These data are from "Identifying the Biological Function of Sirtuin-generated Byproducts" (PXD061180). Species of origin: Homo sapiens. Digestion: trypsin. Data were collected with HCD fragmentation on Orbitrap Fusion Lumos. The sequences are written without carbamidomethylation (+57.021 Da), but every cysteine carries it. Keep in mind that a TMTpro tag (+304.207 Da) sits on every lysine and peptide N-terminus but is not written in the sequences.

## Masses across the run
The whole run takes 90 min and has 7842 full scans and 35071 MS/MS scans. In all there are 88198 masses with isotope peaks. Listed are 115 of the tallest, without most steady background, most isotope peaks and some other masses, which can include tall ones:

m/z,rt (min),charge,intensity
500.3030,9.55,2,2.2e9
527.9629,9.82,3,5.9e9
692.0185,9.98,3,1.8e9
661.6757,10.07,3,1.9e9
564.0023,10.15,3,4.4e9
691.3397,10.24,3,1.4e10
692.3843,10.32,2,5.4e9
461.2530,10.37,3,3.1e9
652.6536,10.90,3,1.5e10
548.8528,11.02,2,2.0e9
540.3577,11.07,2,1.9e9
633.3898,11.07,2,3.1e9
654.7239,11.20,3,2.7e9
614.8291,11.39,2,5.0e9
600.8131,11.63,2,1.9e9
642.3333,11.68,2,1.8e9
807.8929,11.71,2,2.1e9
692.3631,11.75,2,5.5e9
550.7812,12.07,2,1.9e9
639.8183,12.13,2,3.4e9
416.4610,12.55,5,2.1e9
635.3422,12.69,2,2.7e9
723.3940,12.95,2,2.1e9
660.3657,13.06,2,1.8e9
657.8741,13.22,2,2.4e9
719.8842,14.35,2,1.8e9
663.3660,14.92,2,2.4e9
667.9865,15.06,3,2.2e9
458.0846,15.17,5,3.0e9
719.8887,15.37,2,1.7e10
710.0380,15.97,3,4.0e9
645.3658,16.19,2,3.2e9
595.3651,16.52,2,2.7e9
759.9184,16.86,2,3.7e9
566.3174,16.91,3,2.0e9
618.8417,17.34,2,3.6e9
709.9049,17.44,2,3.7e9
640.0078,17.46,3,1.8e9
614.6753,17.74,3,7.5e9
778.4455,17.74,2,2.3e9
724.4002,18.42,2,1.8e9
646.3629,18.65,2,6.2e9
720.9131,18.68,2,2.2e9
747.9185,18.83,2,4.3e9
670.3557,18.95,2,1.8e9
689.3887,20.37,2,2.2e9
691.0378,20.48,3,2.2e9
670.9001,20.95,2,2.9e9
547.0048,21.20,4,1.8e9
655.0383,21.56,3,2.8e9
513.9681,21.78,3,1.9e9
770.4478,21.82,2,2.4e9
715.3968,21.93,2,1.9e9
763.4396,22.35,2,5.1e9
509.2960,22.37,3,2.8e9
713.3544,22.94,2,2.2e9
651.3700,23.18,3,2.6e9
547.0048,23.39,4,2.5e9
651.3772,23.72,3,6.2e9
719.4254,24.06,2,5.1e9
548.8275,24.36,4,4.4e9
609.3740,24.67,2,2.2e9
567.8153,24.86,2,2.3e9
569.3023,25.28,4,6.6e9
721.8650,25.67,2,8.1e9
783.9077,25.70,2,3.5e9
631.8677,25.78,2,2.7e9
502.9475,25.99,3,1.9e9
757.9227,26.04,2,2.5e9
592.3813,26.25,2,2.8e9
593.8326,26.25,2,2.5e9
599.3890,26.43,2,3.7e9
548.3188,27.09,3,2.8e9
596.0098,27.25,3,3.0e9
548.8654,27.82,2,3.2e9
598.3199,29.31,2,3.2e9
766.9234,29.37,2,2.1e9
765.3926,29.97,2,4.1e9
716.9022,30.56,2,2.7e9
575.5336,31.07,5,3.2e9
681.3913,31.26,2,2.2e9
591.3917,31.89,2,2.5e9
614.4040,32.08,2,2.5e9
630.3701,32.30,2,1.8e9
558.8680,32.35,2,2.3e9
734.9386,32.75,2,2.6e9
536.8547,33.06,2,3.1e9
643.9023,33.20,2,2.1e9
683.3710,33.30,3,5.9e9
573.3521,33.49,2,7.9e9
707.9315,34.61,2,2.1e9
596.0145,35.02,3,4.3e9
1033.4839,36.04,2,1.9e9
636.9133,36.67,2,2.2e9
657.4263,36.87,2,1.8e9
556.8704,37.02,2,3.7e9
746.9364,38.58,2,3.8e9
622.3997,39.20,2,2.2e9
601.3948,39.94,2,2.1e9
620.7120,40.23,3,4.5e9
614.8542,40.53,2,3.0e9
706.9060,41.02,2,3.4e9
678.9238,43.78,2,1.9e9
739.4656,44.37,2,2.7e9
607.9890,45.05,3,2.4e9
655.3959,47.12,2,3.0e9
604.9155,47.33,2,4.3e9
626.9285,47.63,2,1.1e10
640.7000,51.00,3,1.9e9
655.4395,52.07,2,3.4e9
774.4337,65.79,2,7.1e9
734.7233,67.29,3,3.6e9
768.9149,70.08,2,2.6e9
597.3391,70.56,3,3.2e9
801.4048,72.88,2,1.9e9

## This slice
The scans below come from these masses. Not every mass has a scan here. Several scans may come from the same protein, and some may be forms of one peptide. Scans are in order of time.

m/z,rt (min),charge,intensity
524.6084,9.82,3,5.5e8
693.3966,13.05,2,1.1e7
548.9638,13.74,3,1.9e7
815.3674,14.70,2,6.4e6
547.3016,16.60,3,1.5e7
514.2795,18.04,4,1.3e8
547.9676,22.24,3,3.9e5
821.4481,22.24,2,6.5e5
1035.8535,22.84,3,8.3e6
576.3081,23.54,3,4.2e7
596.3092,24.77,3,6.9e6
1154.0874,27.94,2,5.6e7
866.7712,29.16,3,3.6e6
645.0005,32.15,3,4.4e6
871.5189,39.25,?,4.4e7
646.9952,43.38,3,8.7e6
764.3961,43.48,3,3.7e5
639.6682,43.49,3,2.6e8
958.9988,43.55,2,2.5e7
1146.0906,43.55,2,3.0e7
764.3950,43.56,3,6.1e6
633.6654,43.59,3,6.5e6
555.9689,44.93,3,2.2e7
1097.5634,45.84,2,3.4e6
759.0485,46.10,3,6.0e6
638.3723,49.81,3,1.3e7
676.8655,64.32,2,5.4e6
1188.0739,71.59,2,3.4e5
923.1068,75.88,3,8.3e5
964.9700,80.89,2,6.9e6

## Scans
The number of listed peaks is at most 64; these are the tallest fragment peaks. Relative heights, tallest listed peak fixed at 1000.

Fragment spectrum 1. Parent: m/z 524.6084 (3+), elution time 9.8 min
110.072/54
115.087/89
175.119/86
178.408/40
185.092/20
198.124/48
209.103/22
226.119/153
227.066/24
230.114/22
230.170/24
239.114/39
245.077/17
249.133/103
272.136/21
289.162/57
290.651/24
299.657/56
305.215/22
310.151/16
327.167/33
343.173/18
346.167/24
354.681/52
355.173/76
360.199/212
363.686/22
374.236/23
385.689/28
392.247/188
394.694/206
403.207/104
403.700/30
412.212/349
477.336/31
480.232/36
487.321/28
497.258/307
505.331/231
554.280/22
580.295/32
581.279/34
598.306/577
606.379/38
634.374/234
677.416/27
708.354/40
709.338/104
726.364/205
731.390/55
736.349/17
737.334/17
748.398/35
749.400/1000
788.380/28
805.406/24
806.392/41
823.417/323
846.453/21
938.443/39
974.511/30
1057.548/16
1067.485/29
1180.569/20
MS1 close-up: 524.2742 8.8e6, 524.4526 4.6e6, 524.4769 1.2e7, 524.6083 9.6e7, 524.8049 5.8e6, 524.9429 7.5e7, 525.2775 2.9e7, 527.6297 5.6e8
Matched peaks: 175.12 = y1; 289.16 = y2; 360.20 = y3; 497.26 = y4; 249.13 = y4²⁺; 598.31 = y5; 299.66 = y5²⁺; 726.36 = y6; 363.69 = y6²⁺; 823.42 = y7; 412.21 = y7²⁺; 938.44 = y8; 1067.49 = y9; 1180.57 = y10; 392.25 = b1; 505.33 = b2; 634.37 = b3; 749.40 = b4; 846.45 = b5; 974.51 = b6; 272.14 = y2-NH3; 343.17 = y3-NH3; 480.23 = y4-NH3; 580.30 = y5-H2O; 581.28 = y5-NH3; 290.65 = y5-H2O²⁺; 708.35 = y6-H2O; 709.34 = y6-NH3; 354.68 = y6-H2O²⁺; 355.17 = y6-NH3²⁺; 805.41 = y7-H2O; 806.39 = y7-NH3; 403.21 = y7-H2O²⁺; 403.70 = y7-NH3²⁺; 487.32 = b2-H2O; 731.39 = b4-H2O; 1057.55 = b7-H2O; 477.34 = a2; 606.38 = a3; 198.12 = int(PQ-CO); 209.10 = int(HA); 226.12 = int(PQ); 227.07 = int(ED-H2O); 230.11 = int(QT); 239.11 = int(TH); 245.08 = int(ED); 310.15 = int(THA); 327.17 = int(PQT); 110.07 = immonium H; 305.22 = whole tag
Peptide: SLEDPQTHANR
Confidence: 0.99
Source protein: Heat shock protein HSP 90-alpha (HSP90AA1, P07900)

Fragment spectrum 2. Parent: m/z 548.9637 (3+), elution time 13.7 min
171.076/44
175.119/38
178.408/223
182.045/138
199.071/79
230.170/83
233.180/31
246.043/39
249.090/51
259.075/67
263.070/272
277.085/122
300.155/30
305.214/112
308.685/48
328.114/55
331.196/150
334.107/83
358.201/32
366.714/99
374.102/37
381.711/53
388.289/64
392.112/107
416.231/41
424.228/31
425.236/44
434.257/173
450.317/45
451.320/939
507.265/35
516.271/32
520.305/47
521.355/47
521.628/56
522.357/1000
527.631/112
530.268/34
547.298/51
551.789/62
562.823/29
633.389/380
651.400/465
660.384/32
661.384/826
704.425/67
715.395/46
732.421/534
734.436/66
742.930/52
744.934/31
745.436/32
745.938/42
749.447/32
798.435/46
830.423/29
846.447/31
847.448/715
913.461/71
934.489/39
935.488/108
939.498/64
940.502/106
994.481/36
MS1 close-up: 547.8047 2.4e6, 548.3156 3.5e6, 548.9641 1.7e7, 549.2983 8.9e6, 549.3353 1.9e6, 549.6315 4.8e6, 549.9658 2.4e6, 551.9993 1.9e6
Matched peaks: 451.32 = y1; 522.36 = y2; 651.40 = y3; 798.44 = y4; 913.46 = y5; 434.26 = b1; 661.38 = b3; 732.42 = b4; 847.45 = b5; 994.48 = b6; 734.44 = y4-CH4SO; 715.40 = b4-NH3; 830.42 = b5-NH3; 520.31 = a2; 633.39 = a3; 704.43 = a4; 527.63 = precursor-CH4SO³⁺; 249.09 = int(M[Oxidation]E-CO); 259.08 = int(M[Oxidation]E-H2O); 263.07 = int(DM[Oxidation]); 277.09 = int(M[Oxidation]E); 300.16 = int(LAD); 334.11 = int(ADM[Oxidation]); 374.10 = int(DM[Oxidation]E-H2O); 392.11 = int(DM[Oxidation]E); 305.21 = whole tag
Peptide: ENLADM[Oxidation]EAK
Confidence: 0.99
Source protein: CAP-Gly domain-containing linker protein 1 (CLIP1, P30622)

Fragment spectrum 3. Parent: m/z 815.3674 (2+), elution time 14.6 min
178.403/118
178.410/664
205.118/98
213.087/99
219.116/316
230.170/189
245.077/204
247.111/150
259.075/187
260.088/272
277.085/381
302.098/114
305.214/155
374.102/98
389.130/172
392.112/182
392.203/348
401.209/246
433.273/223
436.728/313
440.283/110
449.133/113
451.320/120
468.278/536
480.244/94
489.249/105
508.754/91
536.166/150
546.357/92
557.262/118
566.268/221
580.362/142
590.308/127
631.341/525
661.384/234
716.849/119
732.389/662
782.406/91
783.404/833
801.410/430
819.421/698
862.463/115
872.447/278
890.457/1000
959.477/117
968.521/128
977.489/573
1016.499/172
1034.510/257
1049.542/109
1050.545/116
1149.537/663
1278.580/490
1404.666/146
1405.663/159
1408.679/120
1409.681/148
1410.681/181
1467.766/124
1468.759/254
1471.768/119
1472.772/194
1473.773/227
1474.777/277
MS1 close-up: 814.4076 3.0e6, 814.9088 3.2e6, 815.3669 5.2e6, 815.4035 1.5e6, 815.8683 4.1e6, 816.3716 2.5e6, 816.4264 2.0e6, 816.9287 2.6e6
Matched peaks: 205.12 = y2; 468.28 = b1; 631.34 = b2; 732.39 = b3; 819.42 = b4; 890.46 = b5; 977.49 = b6; 1034.51 = b7; 1149.54 = b8; 1278.58 = b9; 801.41 = b4-H2O; 872.45 = b5-H2O; 959.48 = b6-H2O; 1016.50 = b7-H2O; 440.28 = a1; 862.46 = a5; 219.12 = int(M[Oxidation]V-CO); 245.08 = int(DE); 247.11 = int(M[Oxidation]V); 259.08 = int(EM[Oxidation]-H2O); 260.09 = int(SGD); 277.09 = int(EM[Oxidation]); 302.10 = int(GDE); 374.10 = int(DEM[Oxidation]-H2O); 389.13 = int(SGDE); 392.11 = int(DEM[Oxidation]); 449.13 = int(GDEM[Oxidation]); 305.21 = whole tag
Peptide: YYTSASGDEM[Oxidation]VS
Confidence: 0.99
Source protein: Heat shock protein HSP 90-alpha (HSP90AA1, P07900)

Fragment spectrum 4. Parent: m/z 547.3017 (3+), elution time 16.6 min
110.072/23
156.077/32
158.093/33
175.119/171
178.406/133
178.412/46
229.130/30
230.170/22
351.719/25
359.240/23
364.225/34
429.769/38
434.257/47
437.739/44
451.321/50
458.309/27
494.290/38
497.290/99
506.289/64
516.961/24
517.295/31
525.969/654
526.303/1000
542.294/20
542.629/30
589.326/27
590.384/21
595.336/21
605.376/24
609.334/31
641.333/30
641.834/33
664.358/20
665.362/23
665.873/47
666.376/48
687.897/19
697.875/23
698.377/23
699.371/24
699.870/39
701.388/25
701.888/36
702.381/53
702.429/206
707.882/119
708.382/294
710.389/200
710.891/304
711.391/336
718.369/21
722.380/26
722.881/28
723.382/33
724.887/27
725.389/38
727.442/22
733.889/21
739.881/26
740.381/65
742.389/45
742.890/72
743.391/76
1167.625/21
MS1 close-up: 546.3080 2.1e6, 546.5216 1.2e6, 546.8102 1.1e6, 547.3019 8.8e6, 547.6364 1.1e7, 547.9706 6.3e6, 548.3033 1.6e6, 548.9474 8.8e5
Matched peaks: 175.12 = y1; 359.24 = y3; 458.31 = y4; 605.38 = y5; 702.43 = y6; 351.72 = y6²⁺; 429.77 = y7²⁺; 494.29 = y8²⁺; 506.29 = b3; 641.33 = b9²⁺; 697.88 = b10²⁺; 158.09 = y1-NH3; 229.13 = y2-NH3; 589.33 = b4-CH4SO; 718.37 = b5-CH4SO; 724.89 = b11-NH3²⁺; 525.97 = precursor-CH4SO³⁺; 526.30 = precursor-CH4SO³⁺ M+1; 641.83 = b9²⁺ M+1; 698.38 = b10²⁺ M+1; 725.39 = b11-NH3²⁺ M+1
Peptide: SGGM[Oxidation]ERPFVLAR
Confidence: 0.90
Source protein: Neutral alpha-glucosidase AB (GANAB, Q14697)

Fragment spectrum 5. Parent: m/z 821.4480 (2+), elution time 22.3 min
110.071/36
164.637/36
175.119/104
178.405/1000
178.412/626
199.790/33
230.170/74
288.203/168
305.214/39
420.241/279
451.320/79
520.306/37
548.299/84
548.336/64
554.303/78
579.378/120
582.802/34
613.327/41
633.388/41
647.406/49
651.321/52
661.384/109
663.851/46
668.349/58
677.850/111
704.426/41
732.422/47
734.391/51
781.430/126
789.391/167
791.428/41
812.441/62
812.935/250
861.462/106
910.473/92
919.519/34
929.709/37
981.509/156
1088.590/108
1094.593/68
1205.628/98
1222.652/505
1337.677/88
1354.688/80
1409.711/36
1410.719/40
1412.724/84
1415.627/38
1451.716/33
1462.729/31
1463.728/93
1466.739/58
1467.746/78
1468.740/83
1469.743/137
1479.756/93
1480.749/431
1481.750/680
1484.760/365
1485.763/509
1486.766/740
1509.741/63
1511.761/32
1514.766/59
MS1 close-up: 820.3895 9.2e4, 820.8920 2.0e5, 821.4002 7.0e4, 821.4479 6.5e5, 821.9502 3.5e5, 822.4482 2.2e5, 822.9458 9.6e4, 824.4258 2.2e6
Matched peaks: 175.12 = y1; 288.20 = y2; 554.30 = y4; 668.35 = y5; 781.43 = y6; 910.47 = y7; 981.51 = y8; 1094.59 = y9; 1222.65 = y10; 420.24 = b1; 548.30 = b2; 661.38 = b3; 732.42 = b4; 861.46 = b5; 1088.59 = b7; 613.33 = b8²⁺; 1354.69 = b9; 677.85 = b9²⁺; 734.39 = b10²⁺; 651.32 = y5-NH3; 1205.63 = y10-NH3; 520.31 = a2; 633.39 = a3; 704.43 = a4; 812.44 = precursor-H2O²⁺; 812.94 = precursor-NH3²⁺; 110.07 = immonium H; 305.21 = whole tag
Peptide: DQIAELNHELR
Confidence: 0.99
Source protein: Ecotropic viral integration site 5 protein homolog (EVI5, O60447)

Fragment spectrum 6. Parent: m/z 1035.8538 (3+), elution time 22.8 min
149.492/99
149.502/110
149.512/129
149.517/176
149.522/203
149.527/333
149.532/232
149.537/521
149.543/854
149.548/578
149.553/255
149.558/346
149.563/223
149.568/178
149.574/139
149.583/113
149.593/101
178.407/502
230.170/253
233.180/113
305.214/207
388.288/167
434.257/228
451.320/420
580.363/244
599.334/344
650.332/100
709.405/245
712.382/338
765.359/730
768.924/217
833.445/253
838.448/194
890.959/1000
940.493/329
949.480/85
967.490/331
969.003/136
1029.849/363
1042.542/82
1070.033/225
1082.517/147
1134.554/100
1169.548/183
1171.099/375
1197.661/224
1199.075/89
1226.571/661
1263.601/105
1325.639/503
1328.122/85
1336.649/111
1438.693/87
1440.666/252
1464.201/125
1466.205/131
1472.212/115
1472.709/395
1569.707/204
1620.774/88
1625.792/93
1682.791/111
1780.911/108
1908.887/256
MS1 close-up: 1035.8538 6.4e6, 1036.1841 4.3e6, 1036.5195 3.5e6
Matched peaks: 451.32 = y1; 580.36 = y2; 709.41 = y3; 838.45 = y4; 967.49 = y5; 1082.52 = y6; 1169.55 = y7; 1226.57 = y8; 1325.64 = y9; 1440.67 = y10; 1569.71 = y11; 1682.79 = y12; 1908.89 = y14; 1171.10 = y15²⁺; 1336.65 = y18²⁺; 434.26 = b1; 650.33 = b3; 765.36 = b4; 1197.66 = b5; 599.33 = b5²⁺; 712.38 = b7²⁺; 768.92 = b8²⁺; 833.45 = b9²⁺; 1780.91 = b10; 890.96 = b10²⁺; 940.49 = b11²⁺; 969.00 = b12²⁺; 1070.03 = b14²⁺; 1134.55 = b15²⁺; 1199.08 = b16²⁺; 1263.60 = b17²⁺; 1328.12 = b18²⁺; 949.48 = y5-H2O; 1029.85 = precursor-H2O³⁺; 305.21 = whole tag
Peptide: ESEDKPEIEDVGSDEEEEK
Confidence: 0.99
Source protein: Heat shock protein HSP 90-alpha (HSP90AA1, P07900)

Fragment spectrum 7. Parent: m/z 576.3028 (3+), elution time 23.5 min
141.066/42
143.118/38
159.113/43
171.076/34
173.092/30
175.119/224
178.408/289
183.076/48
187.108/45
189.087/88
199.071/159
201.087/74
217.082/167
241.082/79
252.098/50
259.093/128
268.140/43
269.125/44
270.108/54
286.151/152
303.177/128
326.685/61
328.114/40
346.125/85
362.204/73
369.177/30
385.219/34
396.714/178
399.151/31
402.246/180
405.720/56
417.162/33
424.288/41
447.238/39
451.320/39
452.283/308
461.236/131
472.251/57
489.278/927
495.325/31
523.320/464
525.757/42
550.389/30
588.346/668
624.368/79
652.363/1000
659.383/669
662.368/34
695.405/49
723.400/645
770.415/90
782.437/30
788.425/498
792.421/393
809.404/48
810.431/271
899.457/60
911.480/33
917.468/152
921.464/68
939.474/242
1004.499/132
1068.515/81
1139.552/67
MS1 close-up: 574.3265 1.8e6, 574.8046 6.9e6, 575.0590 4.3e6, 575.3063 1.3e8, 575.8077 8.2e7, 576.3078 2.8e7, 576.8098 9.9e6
Matched peaks: 175.12 = y1; 303.18 = y2; 402.25 = y3; 489.28 = y4; 588.35 = y5; 659.38 = y6; 788.43 = y7; 917.47 = y8; 1004.50 = y9; 452.28 = b1; 523.32 = b2; 652.36 = b3; 723.40 = b4; 810.43 = b5; 939.47 = b6; 1068.52 = b7; 1139.55 = b8; 286.15 = y2-NH3; 385.22 = y3-NH3; 472.25 = y4-NH3; 770.42 = y7-H2O; 899.46 = y8-H2O; 792.42 = b5-H2O; 921.46 = b6-H2O; 424.29 = a1; 495.33 = a2; 624.37 = a3; 695.41 = a4; 782.44 = a5; 911.48 = a6; 159.11 = int(VS-CO); 173.09 = int(AE-CO); 183.08 = int(AE-H2O); 187.11 = int(VS); 189.09 = int(SE-CO); 199.07 = int(SE-H2O); 201.09 = int(AE); 217.08 = int(SE); 241.08 = int(EE-H2O); 259.09 = int(EE); 328.11 = int(SEE-H2O); 346.13 = int(SEE); 417.16 = int(EASE)
Peptide: FAEASEEAVSVQR
Confidence: 0.99
Source protein: CAP-Gly domain-containing linker protein 1 (CLIP1, P30622)

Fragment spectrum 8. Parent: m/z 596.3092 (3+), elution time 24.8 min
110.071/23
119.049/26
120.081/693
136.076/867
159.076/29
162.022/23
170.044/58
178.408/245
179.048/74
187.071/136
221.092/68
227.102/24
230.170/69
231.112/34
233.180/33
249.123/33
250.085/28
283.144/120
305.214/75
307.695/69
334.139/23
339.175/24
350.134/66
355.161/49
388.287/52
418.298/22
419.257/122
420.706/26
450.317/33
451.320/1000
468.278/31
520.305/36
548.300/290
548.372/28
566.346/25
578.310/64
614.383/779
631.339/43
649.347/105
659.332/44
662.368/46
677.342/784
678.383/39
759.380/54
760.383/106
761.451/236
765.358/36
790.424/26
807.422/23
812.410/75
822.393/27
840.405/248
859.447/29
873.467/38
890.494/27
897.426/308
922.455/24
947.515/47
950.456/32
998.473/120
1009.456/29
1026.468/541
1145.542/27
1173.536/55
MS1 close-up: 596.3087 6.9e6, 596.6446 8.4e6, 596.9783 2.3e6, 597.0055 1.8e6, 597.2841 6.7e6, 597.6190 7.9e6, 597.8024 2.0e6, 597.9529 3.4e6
Matched peaks: 451.32 = y1; 614.38 = y2; 307.70 = y2²⁺; 761.45 = y3; 890.49 = y4; 947.52 = y5; 419.26 = b1; 548.30 = b2; 677.34 = b3; 840.41 = b4; 897.43 = b5; 1026.47 = b6; 1173.54 = b7; 873.47 = y4-NH3; 659.33 = b3-H2O; 822.39 = b4-H2O; 520.31 = a2; 649.35 = a3; 812.41 = a4; 998.47 = a6; 1145.54 = a7; 159.08 = int(GE-CO); 187.07 = int(GE); 221.09 = int(YG); 334.14 = int(GEF); 350.13 = int(EYG); 120.08 = immonium F; 136.08 = immonium Y; 305.21 = whole tag
Peptide: NEEYGEFYK
Confidence: 0.99
Source protein: Heat shock protein HSP 90-alpha (HSP90AA1, P07900)

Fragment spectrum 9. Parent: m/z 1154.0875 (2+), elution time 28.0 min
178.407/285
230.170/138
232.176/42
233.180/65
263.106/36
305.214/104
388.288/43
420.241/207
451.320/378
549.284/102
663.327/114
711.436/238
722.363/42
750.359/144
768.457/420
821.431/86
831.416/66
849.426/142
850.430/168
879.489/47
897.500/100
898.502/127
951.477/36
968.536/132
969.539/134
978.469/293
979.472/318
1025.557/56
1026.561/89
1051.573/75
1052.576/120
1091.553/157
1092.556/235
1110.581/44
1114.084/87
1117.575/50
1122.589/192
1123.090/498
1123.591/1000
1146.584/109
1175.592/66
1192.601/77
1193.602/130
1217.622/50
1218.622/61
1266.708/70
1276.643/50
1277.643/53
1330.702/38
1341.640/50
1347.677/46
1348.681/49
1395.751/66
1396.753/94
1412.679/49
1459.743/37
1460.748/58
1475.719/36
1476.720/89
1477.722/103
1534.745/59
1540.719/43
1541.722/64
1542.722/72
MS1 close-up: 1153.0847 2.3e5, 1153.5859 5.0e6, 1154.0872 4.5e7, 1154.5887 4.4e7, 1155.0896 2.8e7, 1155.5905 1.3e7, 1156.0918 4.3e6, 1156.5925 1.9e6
Matched peaks: 451.32 = y1; 711.44 = y3; 768.46 = y4; 897.50 = y5; 968.54 = y6; 420.24 = b1; 549.28 = b2; 663.33 = b3; 750.36 = b4; 849.43 = b5; 978.47 = b6; 1091.55 = b7; 1192.60 = b8; 879.49 = y5-H2O; 1051.57 = y7-CH4SO; 831.42 = b5-H2O; 1475.72 = b11-CH4SO; 722.36 = a4; 821.43 = a5; 305.21 = whole tag; 969.54 = y6 M+1; 979.47 = b6 M+1
Peptide: DENSVELTM[Oxidation]AEGPYK
Confidence: 0.99
Source protein: Neutral alpha-glucosidase AB (GANAB, Q14697)

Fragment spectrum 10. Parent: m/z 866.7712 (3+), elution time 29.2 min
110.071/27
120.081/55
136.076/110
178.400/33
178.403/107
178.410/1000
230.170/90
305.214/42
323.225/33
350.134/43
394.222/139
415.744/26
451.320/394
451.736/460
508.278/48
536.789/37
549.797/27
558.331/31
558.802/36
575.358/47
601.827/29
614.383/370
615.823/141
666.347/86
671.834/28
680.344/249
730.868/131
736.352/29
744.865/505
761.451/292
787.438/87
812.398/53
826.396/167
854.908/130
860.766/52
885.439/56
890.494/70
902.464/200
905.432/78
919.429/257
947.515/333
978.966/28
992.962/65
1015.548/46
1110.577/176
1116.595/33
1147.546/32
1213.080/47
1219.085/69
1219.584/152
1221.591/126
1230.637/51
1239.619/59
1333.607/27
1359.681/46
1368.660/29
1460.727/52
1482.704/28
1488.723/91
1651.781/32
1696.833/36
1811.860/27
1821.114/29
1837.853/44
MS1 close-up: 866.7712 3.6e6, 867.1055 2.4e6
Against scan 8, this peptide measures about 811.39 Da heavier. The peaks in common include that scan's y1, y2, y3, y4 and y5. Shifted by that mass: scan 8's b1 to 1230.64 (b8 here), b2 to 1359.68 (b9 here), b3 to 1488.72 (b10 here), b4 to 1651.78 (b11 here), b6 to 1837.85 (b13 here).
Matched peaks: 451.32 = y1; 614.38 = y2; 761.45 = y3; 890.49 = y4; 947.52 = y5; 1110.58 = y6; 1239.62 = y7; 1368.66 = y8; 1482.70 = y9; 1696.83 = y11; 1811.86 = y12; 575.36 = b2; 787.44 = b4; 394.22 = b4²⁺; 902.46 = b5; 451.74 = b5²⁺; 1015.55 = b6; 508.28 = b6²⁺; 1116.60 = b7; 558.80 = b7²⁺; 1230.64 = b8; 615.82 = b8²⁺; 1359.68 = b9; 680.34 = b9²⁺; 1488.72 = b10; 744.87 = b10²⁺; 1651.78 = b11; 826.40 = b11²⁺; 854.91 = b12²⁺; 1837.85 = b13; 919.43 = b13²⁺; 992.96 = b14²⁺; 558.33 = b2-NH3; 885.44 = b5-NH3; 549.80 = b7-H2O²⁺; 671.83 = b9-NH3²⁺; 736.35 = b10-NH3²⁺; 1460.73 = a10; 860.77 = precursor-H2O³⁺; 350.13 = int(EYG); 120.08 = immonium F; 136.08 = immonium Y; 305.21 = whole tag
Peptide: RNPDDITNEEYGEFYK
Confidence: 0.99
Source protein: Heat shock protein HSP 90-alpha (HSP90AA1, P07900)

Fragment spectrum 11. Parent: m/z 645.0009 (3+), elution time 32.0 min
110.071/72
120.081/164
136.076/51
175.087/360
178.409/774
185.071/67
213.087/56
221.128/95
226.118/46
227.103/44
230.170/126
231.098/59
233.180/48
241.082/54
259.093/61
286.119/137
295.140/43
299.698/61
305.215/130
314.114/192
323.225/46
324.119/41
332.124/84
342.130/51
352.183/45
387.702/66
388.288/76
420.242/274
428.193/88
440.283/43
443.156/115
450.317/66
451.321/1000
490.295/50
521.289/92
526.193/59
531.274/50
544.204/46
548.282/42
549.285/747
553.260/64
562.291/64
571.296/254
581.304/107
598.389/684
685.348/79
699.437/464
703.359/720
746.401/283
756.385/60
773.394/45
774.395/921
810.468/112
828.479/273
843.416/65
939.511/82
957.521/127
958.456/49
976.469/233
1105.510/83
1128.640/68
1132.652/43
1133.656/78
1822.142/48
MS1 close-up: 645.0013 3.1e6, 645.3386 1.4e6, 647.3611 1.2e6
Matched peaks: 451.32 = y1; 598.39 = y2; 299.70 = y2²⁺; 699.44 = y3; 828.48 = y4; 957.52 = y5; 420.24 = b1; 549.29 = b2; 703.36 = b4; 774.40 = b5; 976.47 = b6; 1105.51 = b7; 810.47 = y4-H2O; 939.51 = y5-H2O; 571.30 = y6-H2O²⁺; 531.27 = b2-H2O; 685.35 = b4-H2O; 756.39 = b5-H2O; 958.46 = b6-H2O; 521.29 = a2; 746.40 = a5; 213.09 = int(ET-H2O); 226.12 = int(PGA); 227.10 = int(EP); 231.10 = int(ET); 241.08 = int(EE-H2O); 259.09 = int(EE); 314.11 = int(W[Oxidation]E-H2O); 332.12 = int(W[Oxidation]E); 428.19 = int(PGAW[Oxidation]); 120.08 = immonium F; 305.22 = whole tag
Peptide: DEPGAW[Oxidation]EETFK
Confidence: 0.90
Source protein: Neutral alpha-glucosidase AB (GANAB, Q14697)

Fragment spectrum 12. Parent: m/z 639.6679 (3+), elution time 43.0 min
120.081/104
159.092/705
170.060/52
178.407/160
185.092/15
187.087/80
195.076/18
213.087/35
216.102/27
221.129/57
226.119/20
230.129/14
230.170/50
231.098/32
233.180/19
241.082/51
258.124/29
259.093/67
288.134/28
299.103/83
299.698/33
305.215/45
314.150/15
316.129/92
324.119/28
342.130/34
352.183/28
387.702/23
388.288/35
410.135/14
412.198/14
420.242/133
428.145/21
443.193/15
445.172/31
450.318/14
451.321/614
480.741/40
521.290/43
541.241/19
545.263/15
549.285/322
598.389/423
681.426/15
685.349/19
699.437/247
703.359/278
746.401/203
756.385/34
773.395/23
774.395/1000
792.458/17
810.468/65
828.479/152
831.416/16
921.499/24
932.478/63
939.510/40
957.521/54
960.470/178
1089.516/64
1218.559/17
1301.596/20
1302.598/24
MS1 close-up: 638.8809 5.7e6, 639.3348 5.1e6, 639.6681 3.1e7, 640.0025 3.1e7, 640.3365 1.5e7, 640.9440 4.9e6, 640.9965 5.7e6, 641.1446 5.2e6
Compared with scan 11, the neutral mass is about 16.00 Da lighter. Recurring here: scan 11's b4, b5, y1, y2, y2²⁺, y3, y4 and y5. Moved by the same mass: scan 11's b6 to 960.47, b7 to 1089.52.
Matched peaks: 451.32 = y1; 598.39 = y2; 299.70 = y2²⁺; 699.44 = y3; 828.48 = y4; 957.52 = y5; 420.24 = b1; 549.29 = b2; 703.36 = b4; 774.40 = b5; 960.47 = b6; 1089.52 = b7; 1218.56 = b8; 681.43 = y3-H2O; 810.47 = y4-H2O; 939.51 = y5-H2O; 685.35 = b4-H2O; 756.39 = b5-H2O; 1301.60 = b9-H2O; 521.29 = a2; 746.40 = a5; 932.48 = a6; 213.09 = int(ET-H2O); 226.12 = int(PGA); 230.13 = int(AW-CO); 231.10 = int(ET); 241.08 = int(EE-H2O); 258.12 = int(AW); 259.09 = int(EE); 288.13 = int(WE-CO); 316.13 = int(WE); 412.20 = int(PGAW); 445.17 = int(WEE); 541.24 = int(PGAWE); 120.08 = immonium F; 159.09 = immonium W; 305.22 = whole tag; 1302.60 = b9-H2O M+1
Peptide: DEPGAWEETFK
Confidence: 0.99
Source protein: Neutral alpha-glucosidase AB (GANAB, Q14697)

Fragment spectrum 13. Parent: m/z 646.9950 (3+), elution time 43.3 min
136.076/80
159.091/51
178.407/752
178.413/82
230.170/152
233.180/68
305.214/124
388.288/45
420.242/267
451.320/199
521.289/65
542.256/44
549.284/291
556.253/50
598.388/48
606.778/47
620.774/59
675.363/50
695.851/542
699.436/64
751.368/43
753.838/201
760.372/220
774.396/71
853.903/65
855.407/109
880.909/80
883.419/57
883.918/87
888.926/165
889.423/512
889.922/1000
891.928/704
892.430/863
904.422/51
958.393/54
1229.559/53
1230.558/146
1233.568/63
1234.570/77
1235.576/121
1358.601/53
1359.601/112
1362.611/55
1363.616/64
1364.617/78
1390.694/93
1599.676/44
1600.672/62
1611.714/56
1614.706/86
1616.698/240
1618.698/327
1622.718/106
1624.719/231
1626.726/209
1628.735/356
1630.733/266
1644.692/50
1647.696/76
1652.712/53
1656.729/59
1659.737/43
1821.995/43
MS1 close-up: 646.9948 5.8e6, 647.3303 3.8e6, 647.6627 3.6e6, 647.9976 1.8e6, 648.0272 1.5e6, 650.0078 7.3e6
Relative to scan 12, the neutral mass is about 21.98 Da heavier. Shared peaks include scan 12's b1, b2, b5, y1, y2 and y3.
Matched peaks: 451.32 = y1; 598.39 = y2; 699.44 = y3; 1390.69 = y9; 695.85 = y9²⁺; 760.37 = y10²⁺; 420.24 = b1; 549.28 = b2; 774.40 = b5; 751.37 = y10-H2O²⁺; 521.29 = a2; 159.09 = immonium W; 305.21 = whole tag
Peptide: DEPGAWEETFK and a sodium ion in place of a proton (+21.982 Da), position not fixed by the fragments
Confidence: 0.90
Source protein: Neutral alpha-glucosidase AB (GANAB, Q14697)

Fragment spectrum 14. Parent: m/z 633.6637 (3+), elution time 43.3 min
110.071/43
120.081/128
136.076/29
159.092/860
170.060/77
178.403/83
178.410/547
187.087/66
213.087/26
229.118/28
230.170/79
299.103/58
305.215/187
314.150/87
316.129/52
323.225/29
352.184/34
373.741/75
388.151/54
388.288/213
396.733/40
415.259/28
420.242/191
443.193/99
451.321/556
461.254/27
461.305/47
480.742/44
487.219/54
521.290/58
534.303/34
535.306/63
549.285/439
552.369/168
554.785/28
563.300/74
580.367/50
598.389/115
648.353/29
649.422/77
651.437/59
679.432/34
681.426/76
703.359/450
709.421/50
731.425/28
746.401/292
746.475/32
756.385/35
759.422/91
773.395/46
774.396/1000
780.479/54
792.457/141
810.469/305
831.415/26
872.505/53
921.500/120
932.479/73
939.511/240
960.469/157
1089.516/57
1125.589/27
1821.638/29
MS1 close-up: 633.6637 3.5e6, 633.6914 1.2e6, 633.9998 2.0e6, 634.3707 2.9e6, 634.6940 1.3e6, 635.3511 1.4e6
Relative to scan 12, the neutral mass is about 18.01 Da lighter. Recurring here: that scan's b1, b2, b4, b5, b6, b7, y1 and y2. Shifted by that mass: scan 12's y3 to 681.43, y4 to 810.47, y5 to 939.51.
Matched peaks: 451.32 = y1; 598.39 = y2; 681.43 = y3; 810.47 = y4; 939.51 = y5; 1125.59 = y6; 563.30 = y6²⁺; 420.24 = b1; 549.29 = b2; 703.36 = b4; 774.40 = b5; 960.47 = b6; 1089.52 = b7; 792.46 = y4-H2O; 396.73 = y4-H2O²⁺; 921.50 = y5-H2O; 461.25 = y5-H2O²⁺; 554.79 = y6-NH3²⁺; 756.39 = b5-H2O; 521.29 = a2; 746.40 = a5; 932.48 = a6; 213.09 = int(ET[Dehydrated]); 316.13 = int(WE); 120.08 = immonium F; 159.09 = immonium W; 305.22 = whole tag
Peptide: DEPGAWEET[Dehydrated]FK
Confidence: 0.85
Source protein: Neutral alpha-glucosidase AB (GANAB, Q14697)

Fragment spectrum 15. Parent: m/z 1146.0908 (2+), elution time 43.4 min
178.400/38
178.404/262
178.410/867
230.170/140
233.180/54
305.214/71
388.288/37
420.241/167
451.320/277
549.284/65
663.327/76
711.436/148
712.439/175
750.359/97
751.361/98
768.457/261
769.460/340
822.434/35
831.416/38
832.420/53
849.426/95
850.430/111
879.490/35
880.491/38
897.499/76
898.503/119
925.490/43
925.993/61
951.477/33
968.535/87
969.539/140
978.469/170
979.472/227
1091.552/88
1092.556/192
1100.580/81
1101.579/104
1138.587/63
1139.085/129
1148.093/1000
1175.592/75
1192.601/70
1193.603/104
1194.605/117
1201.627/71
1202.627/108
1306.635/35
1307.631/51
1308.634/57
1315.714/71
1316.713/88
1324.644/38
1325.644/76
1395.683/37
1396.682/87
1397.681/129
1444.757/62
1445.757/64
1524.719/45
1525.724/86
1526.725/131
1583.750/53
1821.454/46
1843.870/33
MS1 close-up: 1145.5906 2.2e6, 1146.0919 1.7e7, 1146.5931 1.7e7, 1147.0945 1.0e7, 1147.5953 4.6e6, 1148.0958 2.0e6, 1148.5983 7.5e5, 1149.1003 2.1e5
Compared with scan 9, the neutral mass is about 15.99 Da lighter. Recurring here: scan 9's b6, b7, b8, y1, y3, y4, y5 and y6.
Matched peaks: 451.32 = y1; 711.44 = y3; 768.46 = y4; 897.50 = y5; 968.54 = y6; 420.24 = b1; 549.28 = b2; 663.33 = b3; 750.36 = b4; 849.43 = b5; 978.47 = b6; 1091.55 = b7; 1192.60 = b8; 879.49 = y5-H2O; 831.42 = b5-H2O; 305.21 = whole tag; 880.49 = y5-H2O M+1; 1193.60 = b8 M+1; 1194.61 = b8 M+2
Peptide: DENSVELTMAEGPYK
Confidence: 0.99
Source protein: Neutral alpha-glucosidase AB (GANAB, Q14697)

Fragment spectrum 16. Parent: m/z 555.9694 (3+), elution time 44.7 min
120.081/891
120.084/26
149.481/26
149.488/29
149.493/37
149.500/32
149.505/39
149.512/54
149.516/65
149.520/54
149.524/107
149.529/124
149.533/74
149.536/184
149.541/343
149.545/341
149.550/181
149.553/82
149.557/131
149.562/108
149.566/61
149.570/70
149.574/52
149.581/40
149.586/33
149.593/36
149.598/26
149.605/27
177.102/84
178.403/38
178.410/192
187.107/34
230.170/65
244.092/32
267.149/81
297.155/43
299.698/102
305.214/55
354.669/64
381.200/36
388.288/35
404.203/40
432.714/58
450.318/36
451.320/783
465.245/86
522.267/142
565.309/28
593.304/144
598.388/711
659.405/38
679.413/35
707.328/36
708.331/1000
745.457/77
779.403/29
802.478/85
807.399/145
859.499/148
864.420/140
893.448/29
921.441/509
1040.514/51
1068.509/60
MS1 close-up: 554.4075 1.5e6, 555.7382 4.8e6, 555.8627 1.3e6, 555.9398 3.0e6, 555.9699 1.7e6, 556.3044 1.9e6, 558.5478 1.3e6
Matched peaks: 451.32 = y1; 598.39 = y2; 299.70 = y2²⁺; 745.46 = y3; 802.48 = y4; 859.50 = y5; 465.25 = b1; 522.27 = b2; 593.30 = b3; 708.33 = b4; 807.40 = b5; 864.42 = b6; 921.44 = b7; 1068.51 = b8; 565.31 = a3; 779.40 = a5; 893.45 = a7; 1040.51 = a8; 244.09 = int(GAD); 120.08 = immonium F; 305.21 = whole tag
Peptide: CGADVGGFFK
Confidence: 0.99
Source protein: Neutral alpha-glucosidase AB (GANAB, Q14697)

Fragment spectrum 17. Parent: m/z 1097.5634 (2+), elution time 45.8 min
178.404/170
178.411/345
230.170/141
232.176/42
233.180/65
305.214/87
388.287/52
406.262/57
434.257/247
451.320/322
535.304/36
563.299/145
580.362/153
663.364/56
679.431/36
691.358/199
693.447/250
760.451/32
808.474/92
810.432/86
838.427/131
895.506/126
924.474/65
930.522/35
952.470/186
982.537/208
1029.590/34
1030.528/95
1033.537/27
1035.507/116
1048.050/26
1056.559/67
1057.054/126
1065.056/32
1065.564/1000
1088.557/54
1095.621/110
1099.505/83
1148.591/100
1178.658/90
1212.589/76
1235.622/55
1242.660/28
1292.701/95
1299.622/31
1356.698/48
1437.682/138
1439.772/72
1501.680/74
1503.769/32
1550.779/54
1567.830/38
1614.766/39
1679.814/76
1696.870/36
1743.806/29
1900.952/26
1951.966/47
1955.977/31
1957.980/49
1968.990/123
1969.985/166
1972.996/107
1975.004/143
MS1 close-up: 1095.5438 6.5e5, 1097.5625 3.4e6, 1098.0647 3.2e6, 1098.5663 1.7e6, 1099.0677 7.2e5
Matched peaks: 451.32 = y1; 580.36 = y2; 693.45 = y3; 808.47 = y4; 895.51 = y5; 982.54 = y6; 1095.62 = y7; 1242.66 = y8; 1356.70 = y9; 1503.77 = y10; 434.26 = b1; 563.30 = b2; 691.36 = b3; 838.43 = b4; 952.47 = b5; 1099.51 = b6; 1212.59 = b7; 1299.62 = b8; 1501.68 = b10; 1614.77 = b11; 1743.81 = b12; 1178.66 = y8-CH4SO; 1292.70 = y9-CH4SO; 1439.77 = y10-CH4SO; 1567.83 = y11-CH4SO; 1696.87 = y12-CH4SO; 1035.51 = b6-CH4SO; 1148.59 = b7-CH4SO; 1235.62 = b8-CH4SO; 1437.68 = b10-CH4SO; 1679.81 = b12-CH4SO; 406.26 = a1; 535.30 = a2; 663.36 = a3; 810.43 = a4; 924.47 = a5; 1065.56 = precursor-CH4SO²⁺; 1088.56 = precursor-H2O²⁺; 305.21 = whole tag
Peptide: EEQFNM[Oxidation]LSSDLEK
Confidence: 0.99
Source protein: CAP-Gly domain-containing linker protein 1 (CLIP1, P30622)

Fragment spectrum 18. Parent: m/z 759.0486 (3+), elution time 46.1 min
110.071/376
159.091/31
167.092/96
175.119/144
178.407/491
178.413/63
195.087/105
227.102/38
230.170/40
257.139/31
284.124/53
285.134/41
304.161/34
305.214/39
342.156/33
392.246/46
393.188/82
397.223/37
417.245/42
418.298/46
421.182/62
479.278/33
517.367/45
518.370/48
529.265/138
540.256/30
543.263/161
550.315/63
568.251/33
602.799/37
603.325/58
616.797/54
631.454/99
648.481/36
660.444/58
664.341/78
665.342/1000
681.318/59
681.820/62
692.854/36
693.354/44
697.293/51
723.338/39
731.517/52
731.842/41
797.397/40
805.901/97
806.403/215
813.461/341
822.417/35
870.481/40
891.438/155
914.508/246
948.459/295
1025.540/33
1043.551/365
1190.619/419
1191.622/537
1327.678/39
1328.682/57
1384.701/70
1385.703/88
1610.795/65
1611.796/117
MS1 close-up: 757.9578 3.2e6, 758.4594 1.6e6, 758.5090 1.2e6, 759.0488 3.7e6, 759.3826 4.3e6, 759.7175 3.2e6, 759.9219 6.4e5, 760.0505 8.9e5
Matched peaks: 175.12 = y1; 304.16 = y2; 417.25 = y3; 603.33 = y4; 813.46 = y6; 914.51 = y7; 1043.55 = y8; 1190.62 = y9; 1327.68 = y10; 664.34 = y10²⁺; 1384.70 = y11; 692.85 = y11²⁺; 1610.80 = y13; 805.90 = y13²⁺; 392.25 = b1; 479.28 = b2; 550.32 = b3; 665.34 = b4; 891.44 = b6; 948.46 = b7; 543.26 = b8²⁺; 616.80 = b9²⁺; 681.32 = b10²⁺; 731.84 = b11²⁺; 1025.54 = y8-H2O; 167.09 = int(GH-CO); 195.09 = int(GH); 227.10 = int(PE); 257.14 = int(HF-CO); 284.12 = int(ADP); 285.13 = int(HF); 342.16 = int(GHF); 397.22 = int(PIW); 421.18 = int(PEGH); 568.25 = int(PEGHF); 697.29 = int(PEGHFE); 110.07 = immonium H; 159.09 = immonium W; 305.21 = whole tag; 681.82 = b10²⁺ M+1; 693.35 = y11²⁺ M+1; 1191.62 = y9 M+1; 1328.68 = y10 M+1; 1385.70 = y11 M+1; 1611.80 = y13 M+1
Peptide: SSADPEGHFETPIWIER
Confidence: 0.99
Source protein: Neutral alpha-glucosidase AB (GANAB, Q14697)

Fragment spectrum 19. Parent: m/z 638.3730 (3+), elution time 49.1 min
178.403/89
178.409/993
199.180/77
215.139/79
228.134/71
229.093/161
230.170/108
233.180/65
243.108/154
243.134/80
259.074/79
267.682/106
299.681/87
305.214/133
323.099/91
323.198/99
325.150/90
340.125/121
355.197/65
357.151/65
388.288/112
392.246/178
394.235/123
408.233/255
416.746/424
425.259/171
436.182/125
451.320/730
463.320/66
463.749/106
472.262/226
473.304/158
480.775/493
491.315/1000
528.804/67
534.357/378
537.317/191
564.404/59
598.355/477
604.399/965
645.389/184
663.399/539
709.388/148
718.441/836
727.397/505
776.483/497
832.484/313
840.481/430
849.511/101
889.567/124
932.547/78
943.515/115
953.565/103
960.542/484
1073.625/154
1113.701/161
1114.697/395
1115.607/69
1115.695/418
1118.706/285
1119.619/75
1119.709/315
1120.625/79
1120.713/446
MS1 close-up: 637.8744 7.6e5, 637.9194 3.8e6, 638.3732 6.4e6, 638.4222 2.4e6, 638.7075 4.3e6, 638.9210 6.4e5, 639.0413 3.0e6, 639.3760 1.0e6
Matched peaks: 451.32 = y1; 598.36 = y2; 299.68 = y2²⁺; 727.40 = y3; 840.48 = y4; 953.57 = y5; 392.25 = b1; 491.32 = b2; 604.40 = b3; 718.44 = b4; 832.48 = b5; 960.54 = b6; 1073.63 = b7; 534.36 = y2-CH4SO; 267.68 = y2-CH4SO²⁺; 663.40 = y3-CH4SO; 709.39 = y3-H2O; 355.20 = y3-H2O²⁺; 776.48 = y4-CH4SO; 889.57 = y5-CH4SO; 473.30 = b2-H2O; 943.52 = b6-NH3; 463.32 = a2; 932.55 = a6; 215.14 = int(LE-CO); 228.13 = int(LN); 229.09 = int(NN); 243.11 = int(NQ); 243.13 = int(LE); 357.15 = int(NNQ); 305.21 = whole tag
Peptide: SVLNNQLLEM[Oxidation]K
Confidence: 0.99
Source protein: CAP-Gly domain-containing linker protein 1 (CLIP1, P30622)

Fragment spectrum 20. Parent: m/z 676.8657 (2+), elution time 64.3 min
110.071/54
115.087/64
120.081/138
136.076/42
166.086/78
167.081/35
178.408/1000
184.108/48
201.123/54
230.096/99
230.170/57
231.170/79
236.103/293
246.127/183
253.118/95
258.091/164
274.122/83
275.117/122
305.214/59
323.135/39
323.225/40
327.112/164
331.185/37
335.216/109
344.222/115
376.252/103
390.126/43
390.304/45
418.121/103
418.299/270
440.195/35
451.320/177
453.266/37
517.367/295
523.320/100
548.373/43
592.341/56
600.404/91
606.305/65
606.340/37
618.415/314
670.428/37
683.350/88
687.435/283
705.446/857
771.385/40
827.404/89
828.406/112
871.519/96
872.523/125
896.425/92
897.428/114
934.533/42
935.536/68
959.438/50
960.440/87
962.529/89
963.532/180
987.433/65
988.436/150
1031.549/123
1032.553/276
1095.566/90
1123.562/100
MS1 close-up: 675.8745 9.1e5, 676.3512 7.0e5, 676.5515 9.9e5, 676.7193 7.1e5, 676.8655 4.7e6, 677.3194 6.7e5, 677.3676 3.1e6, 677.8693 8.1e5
Matched peaks: 231.17 = y2; 418.30 = b1; 517.37 = b2; 618.42 = b3; 705.45 = b4; 962.53 = b6; 600.40 = b3-H2O; 687.44 = b4-H2O; 390.30 = a1; 934.53 = a6; 418.12 = int(PCC); 305.21 = whole tag
Peptide: LVTSPCCIV
Confidence: 0.99
Source protein: Heat shock protein HSP 90-alpha (HSP90AA1, P07900)

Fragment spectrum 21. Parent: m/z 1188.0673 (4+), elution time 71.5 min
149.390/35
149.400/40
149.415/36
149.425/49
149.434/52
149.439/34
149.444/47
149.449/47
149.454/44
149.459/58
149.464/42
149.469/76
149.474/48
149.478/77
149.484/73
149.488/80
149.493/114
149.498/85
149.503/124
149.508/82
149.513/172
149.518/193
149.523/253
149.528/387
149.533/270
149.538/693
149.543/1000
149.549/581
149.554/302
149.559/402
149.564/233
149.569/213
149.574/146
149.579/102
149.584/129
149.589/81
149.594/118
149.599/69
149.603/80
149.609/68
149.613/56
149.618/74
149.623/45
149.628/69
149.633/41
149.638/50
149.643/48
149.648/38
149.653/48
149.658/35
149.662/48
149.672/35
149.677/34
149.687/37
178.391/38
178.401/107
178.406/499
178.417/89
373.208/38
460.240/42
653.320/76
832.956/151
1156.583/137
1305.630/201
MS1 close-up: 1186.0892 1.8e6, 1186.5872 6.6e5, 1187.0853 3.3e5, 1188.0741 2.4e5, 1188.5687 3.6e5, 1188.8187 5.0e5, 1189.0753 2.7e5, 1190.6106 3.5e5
Matched peaks: none
Peptide: no confident match

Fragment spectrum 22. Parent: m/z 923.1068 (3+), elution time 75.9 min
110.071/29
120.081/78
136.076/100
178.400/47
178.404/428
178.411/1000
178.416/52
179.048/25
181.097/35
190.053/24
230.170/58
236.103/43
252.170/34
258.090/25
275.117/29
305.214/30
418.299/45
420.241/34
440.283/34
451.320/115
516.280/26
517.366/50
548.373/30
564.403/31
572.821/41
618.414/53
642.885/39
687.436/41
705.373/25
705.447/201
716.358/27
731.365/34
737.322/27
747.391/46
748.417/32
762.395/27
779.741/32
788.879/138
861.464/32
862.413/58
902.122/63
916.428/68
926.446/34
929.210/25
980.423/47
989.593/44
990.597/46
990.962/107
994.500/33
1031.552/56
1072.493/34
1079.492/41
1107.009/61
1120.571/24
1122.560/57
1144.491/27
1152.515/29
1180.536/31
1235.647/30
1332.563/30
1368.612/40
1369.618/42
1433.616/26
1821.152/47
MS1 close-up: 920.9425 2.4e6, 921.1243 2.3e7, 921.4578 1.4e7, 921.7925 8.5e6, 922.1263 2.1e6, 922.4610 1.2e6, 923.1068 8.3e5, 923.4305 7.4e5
Matched peaks: none
Peptide: no reliable match

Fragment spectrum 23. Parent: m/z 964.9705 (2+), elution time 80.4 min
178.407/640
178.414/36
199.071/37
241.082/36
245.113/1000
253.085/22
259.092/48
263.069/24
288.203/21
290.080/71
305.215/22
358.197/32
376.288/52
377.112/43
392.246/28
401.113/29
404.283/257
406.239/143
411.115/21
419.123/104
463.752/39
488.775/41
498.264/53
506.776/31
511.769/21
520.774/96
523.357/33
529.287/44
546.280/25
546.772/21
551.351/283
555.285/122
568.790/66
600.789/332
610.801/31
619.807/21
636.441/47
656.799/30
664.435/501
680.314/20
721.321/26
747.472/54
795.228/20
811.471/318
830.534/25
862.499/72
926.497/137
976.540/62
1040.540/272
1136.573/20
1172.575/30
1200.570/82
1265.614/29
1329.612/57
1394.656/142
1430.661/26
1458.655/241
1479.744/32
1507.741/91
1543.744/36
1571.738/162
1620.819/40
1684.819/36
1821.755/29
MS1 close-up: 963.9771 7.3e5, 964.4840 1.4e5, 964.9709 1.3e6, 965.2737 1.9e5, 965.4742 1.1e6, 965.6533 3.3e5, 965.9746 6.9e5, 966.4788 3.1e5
Matched peaks: 245.11 = y2; 358.20 = y3; 404.28 = b1; 551.35 = b2; 664.44 = b3; 811.47 = b4; 926.50 = b5; 1040.54 = b6; 1200.57 = b7; 1329.61 = b8; 1458.66 = b9; 1571.74 = b10; 1684.82 = b11; 747.47 = b4-CH4SO; 862.50 = b5-CH4SO; 976.54 = b6-CH4SO; 1136.57 = b7-CH4SO; 1265.61 = b8-CH4SO; 1394.66 = b9-CH4SO; 1507.74 = b10-CH4SO; 1620.82 = b11-CH4SO; 376.29 = a1; 523.36 = a2; 636.44 = a3; 1172.58 = a7; 1430.66 = a9; 1543.74 = a10; 241.08 = int(EE-H2O); 259.09 = int(EE); 263.07 = int(M[Oxidation]D); 290.08 = int(CE); 377.11 = int(M[Oxidation]DN); 401.11 = int(CEE-H2O); 419.12 = int(CEE); 305.22 = whole tag
Peptide: VFIM[Oxidation]DNCEELIPE
Confidence: 0.99
Source protein: Heat shock protein HSP 90-alpha (HSP90AA1, P07900)

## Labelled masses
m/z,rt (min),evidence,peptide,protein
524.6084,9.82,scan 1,SLEDPQTHANR,HSP90AA1
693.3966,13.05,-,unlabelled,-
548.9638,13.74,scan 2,ENLADM[Oxidation]EAK,CLIP1
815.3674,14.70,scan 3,YYTSASGDEM[Oxidation]VS,HSP90AA1
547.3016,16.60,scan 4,SGGM[Oxidation]ERPFVLAR,GANAB
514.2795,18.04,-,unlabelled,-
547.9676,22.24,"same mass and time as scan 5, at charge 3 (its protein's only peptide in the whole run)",DQIAELNHELR,EVI5 (rests on one peptide)
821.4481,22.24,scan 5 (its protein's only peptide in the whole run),DQIAELNHELR,EVI5 (rests on one peptide)
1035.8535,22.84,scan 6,ESEDKPEIEDVGSDEEEEK,HSP90AA1
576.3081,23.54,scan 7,FAEASEEAVSVQR,CLIP1
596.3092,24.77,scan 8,NEEYGEFYK,HSP90AA1
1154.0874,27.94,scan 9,DENSVELTM[Oxidation]AEGPYK,GANAB
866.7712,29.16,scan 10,RNPDDITNEEYGEFYK,HSP90AA1
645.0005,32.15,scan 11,DEPGAW[Oxidation]EETFK,GANAB
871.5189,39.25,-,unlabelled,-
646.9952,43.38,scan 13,DEPGAWEETFK with a sodium ion in place of a proton (+21.982 Da); the site is not settled,GANAB
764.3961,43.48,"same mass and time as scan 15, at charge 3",DENSVELTMAEGPYK,GANAB
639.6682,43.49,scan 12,DEPGAWEETFK,GANAB
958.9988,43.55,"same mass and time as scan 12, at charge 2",DEPGAWEETFK,GANAB
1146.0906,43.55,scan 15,DENSVELTMAEGPYK,GANAB
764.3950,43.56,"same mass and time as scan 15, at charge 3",DENSVELTMAEGPYK,GANAB
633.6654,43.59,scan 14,DEPGAWEET[Dehydrated]FK,GANAB
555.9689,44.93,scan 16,CGADVGGFFK,GANAB
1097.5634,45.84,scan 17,EEQFNM[Oxidation]LSSDLEK,CLIP1
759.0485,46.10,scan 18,SSADPEGHFETPIWIER,GANAB
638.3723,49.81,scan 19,SVLNNQLLEM[Oxidation]K,CLIP1
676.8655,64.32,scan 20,LVTSPCCIV,HSP90AA1
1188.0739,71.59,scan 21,unlabelled,-
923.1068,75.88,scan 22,unlabelled,-
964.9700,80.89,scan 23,VFIM[Oxidation]DNCEELIPE,HSP90AA1

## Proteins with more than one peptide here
- Scans 1, 3, 6, 8, 10, 20 and 23: 7 peptides of Heat shock protein HSP 90-alpha (HSP90AA1, P07900). These scans cover residues 251-269, 299-314, 368-380, 465-476, 592-600 and 677-687 of its 732 residues.
- Scans 2, 7, 17 and 19: 4 peptides of CAP-Gly domain-containing linker protein 1 (CLIP1, P30622). These scans cover residues 860-872, 885-897, 900-908 and 1204-1214 of its 1438 residues.
- Scans 4, 9, 11, 12, 13, 14, 15, 16 and 18: 5 peptides of Neutral alpha-glucosidase AB (GANAB, Q14697). These scans cover residues 134-148, 221-231, 591-602, 644-653 and 875-891 of its 944 residues.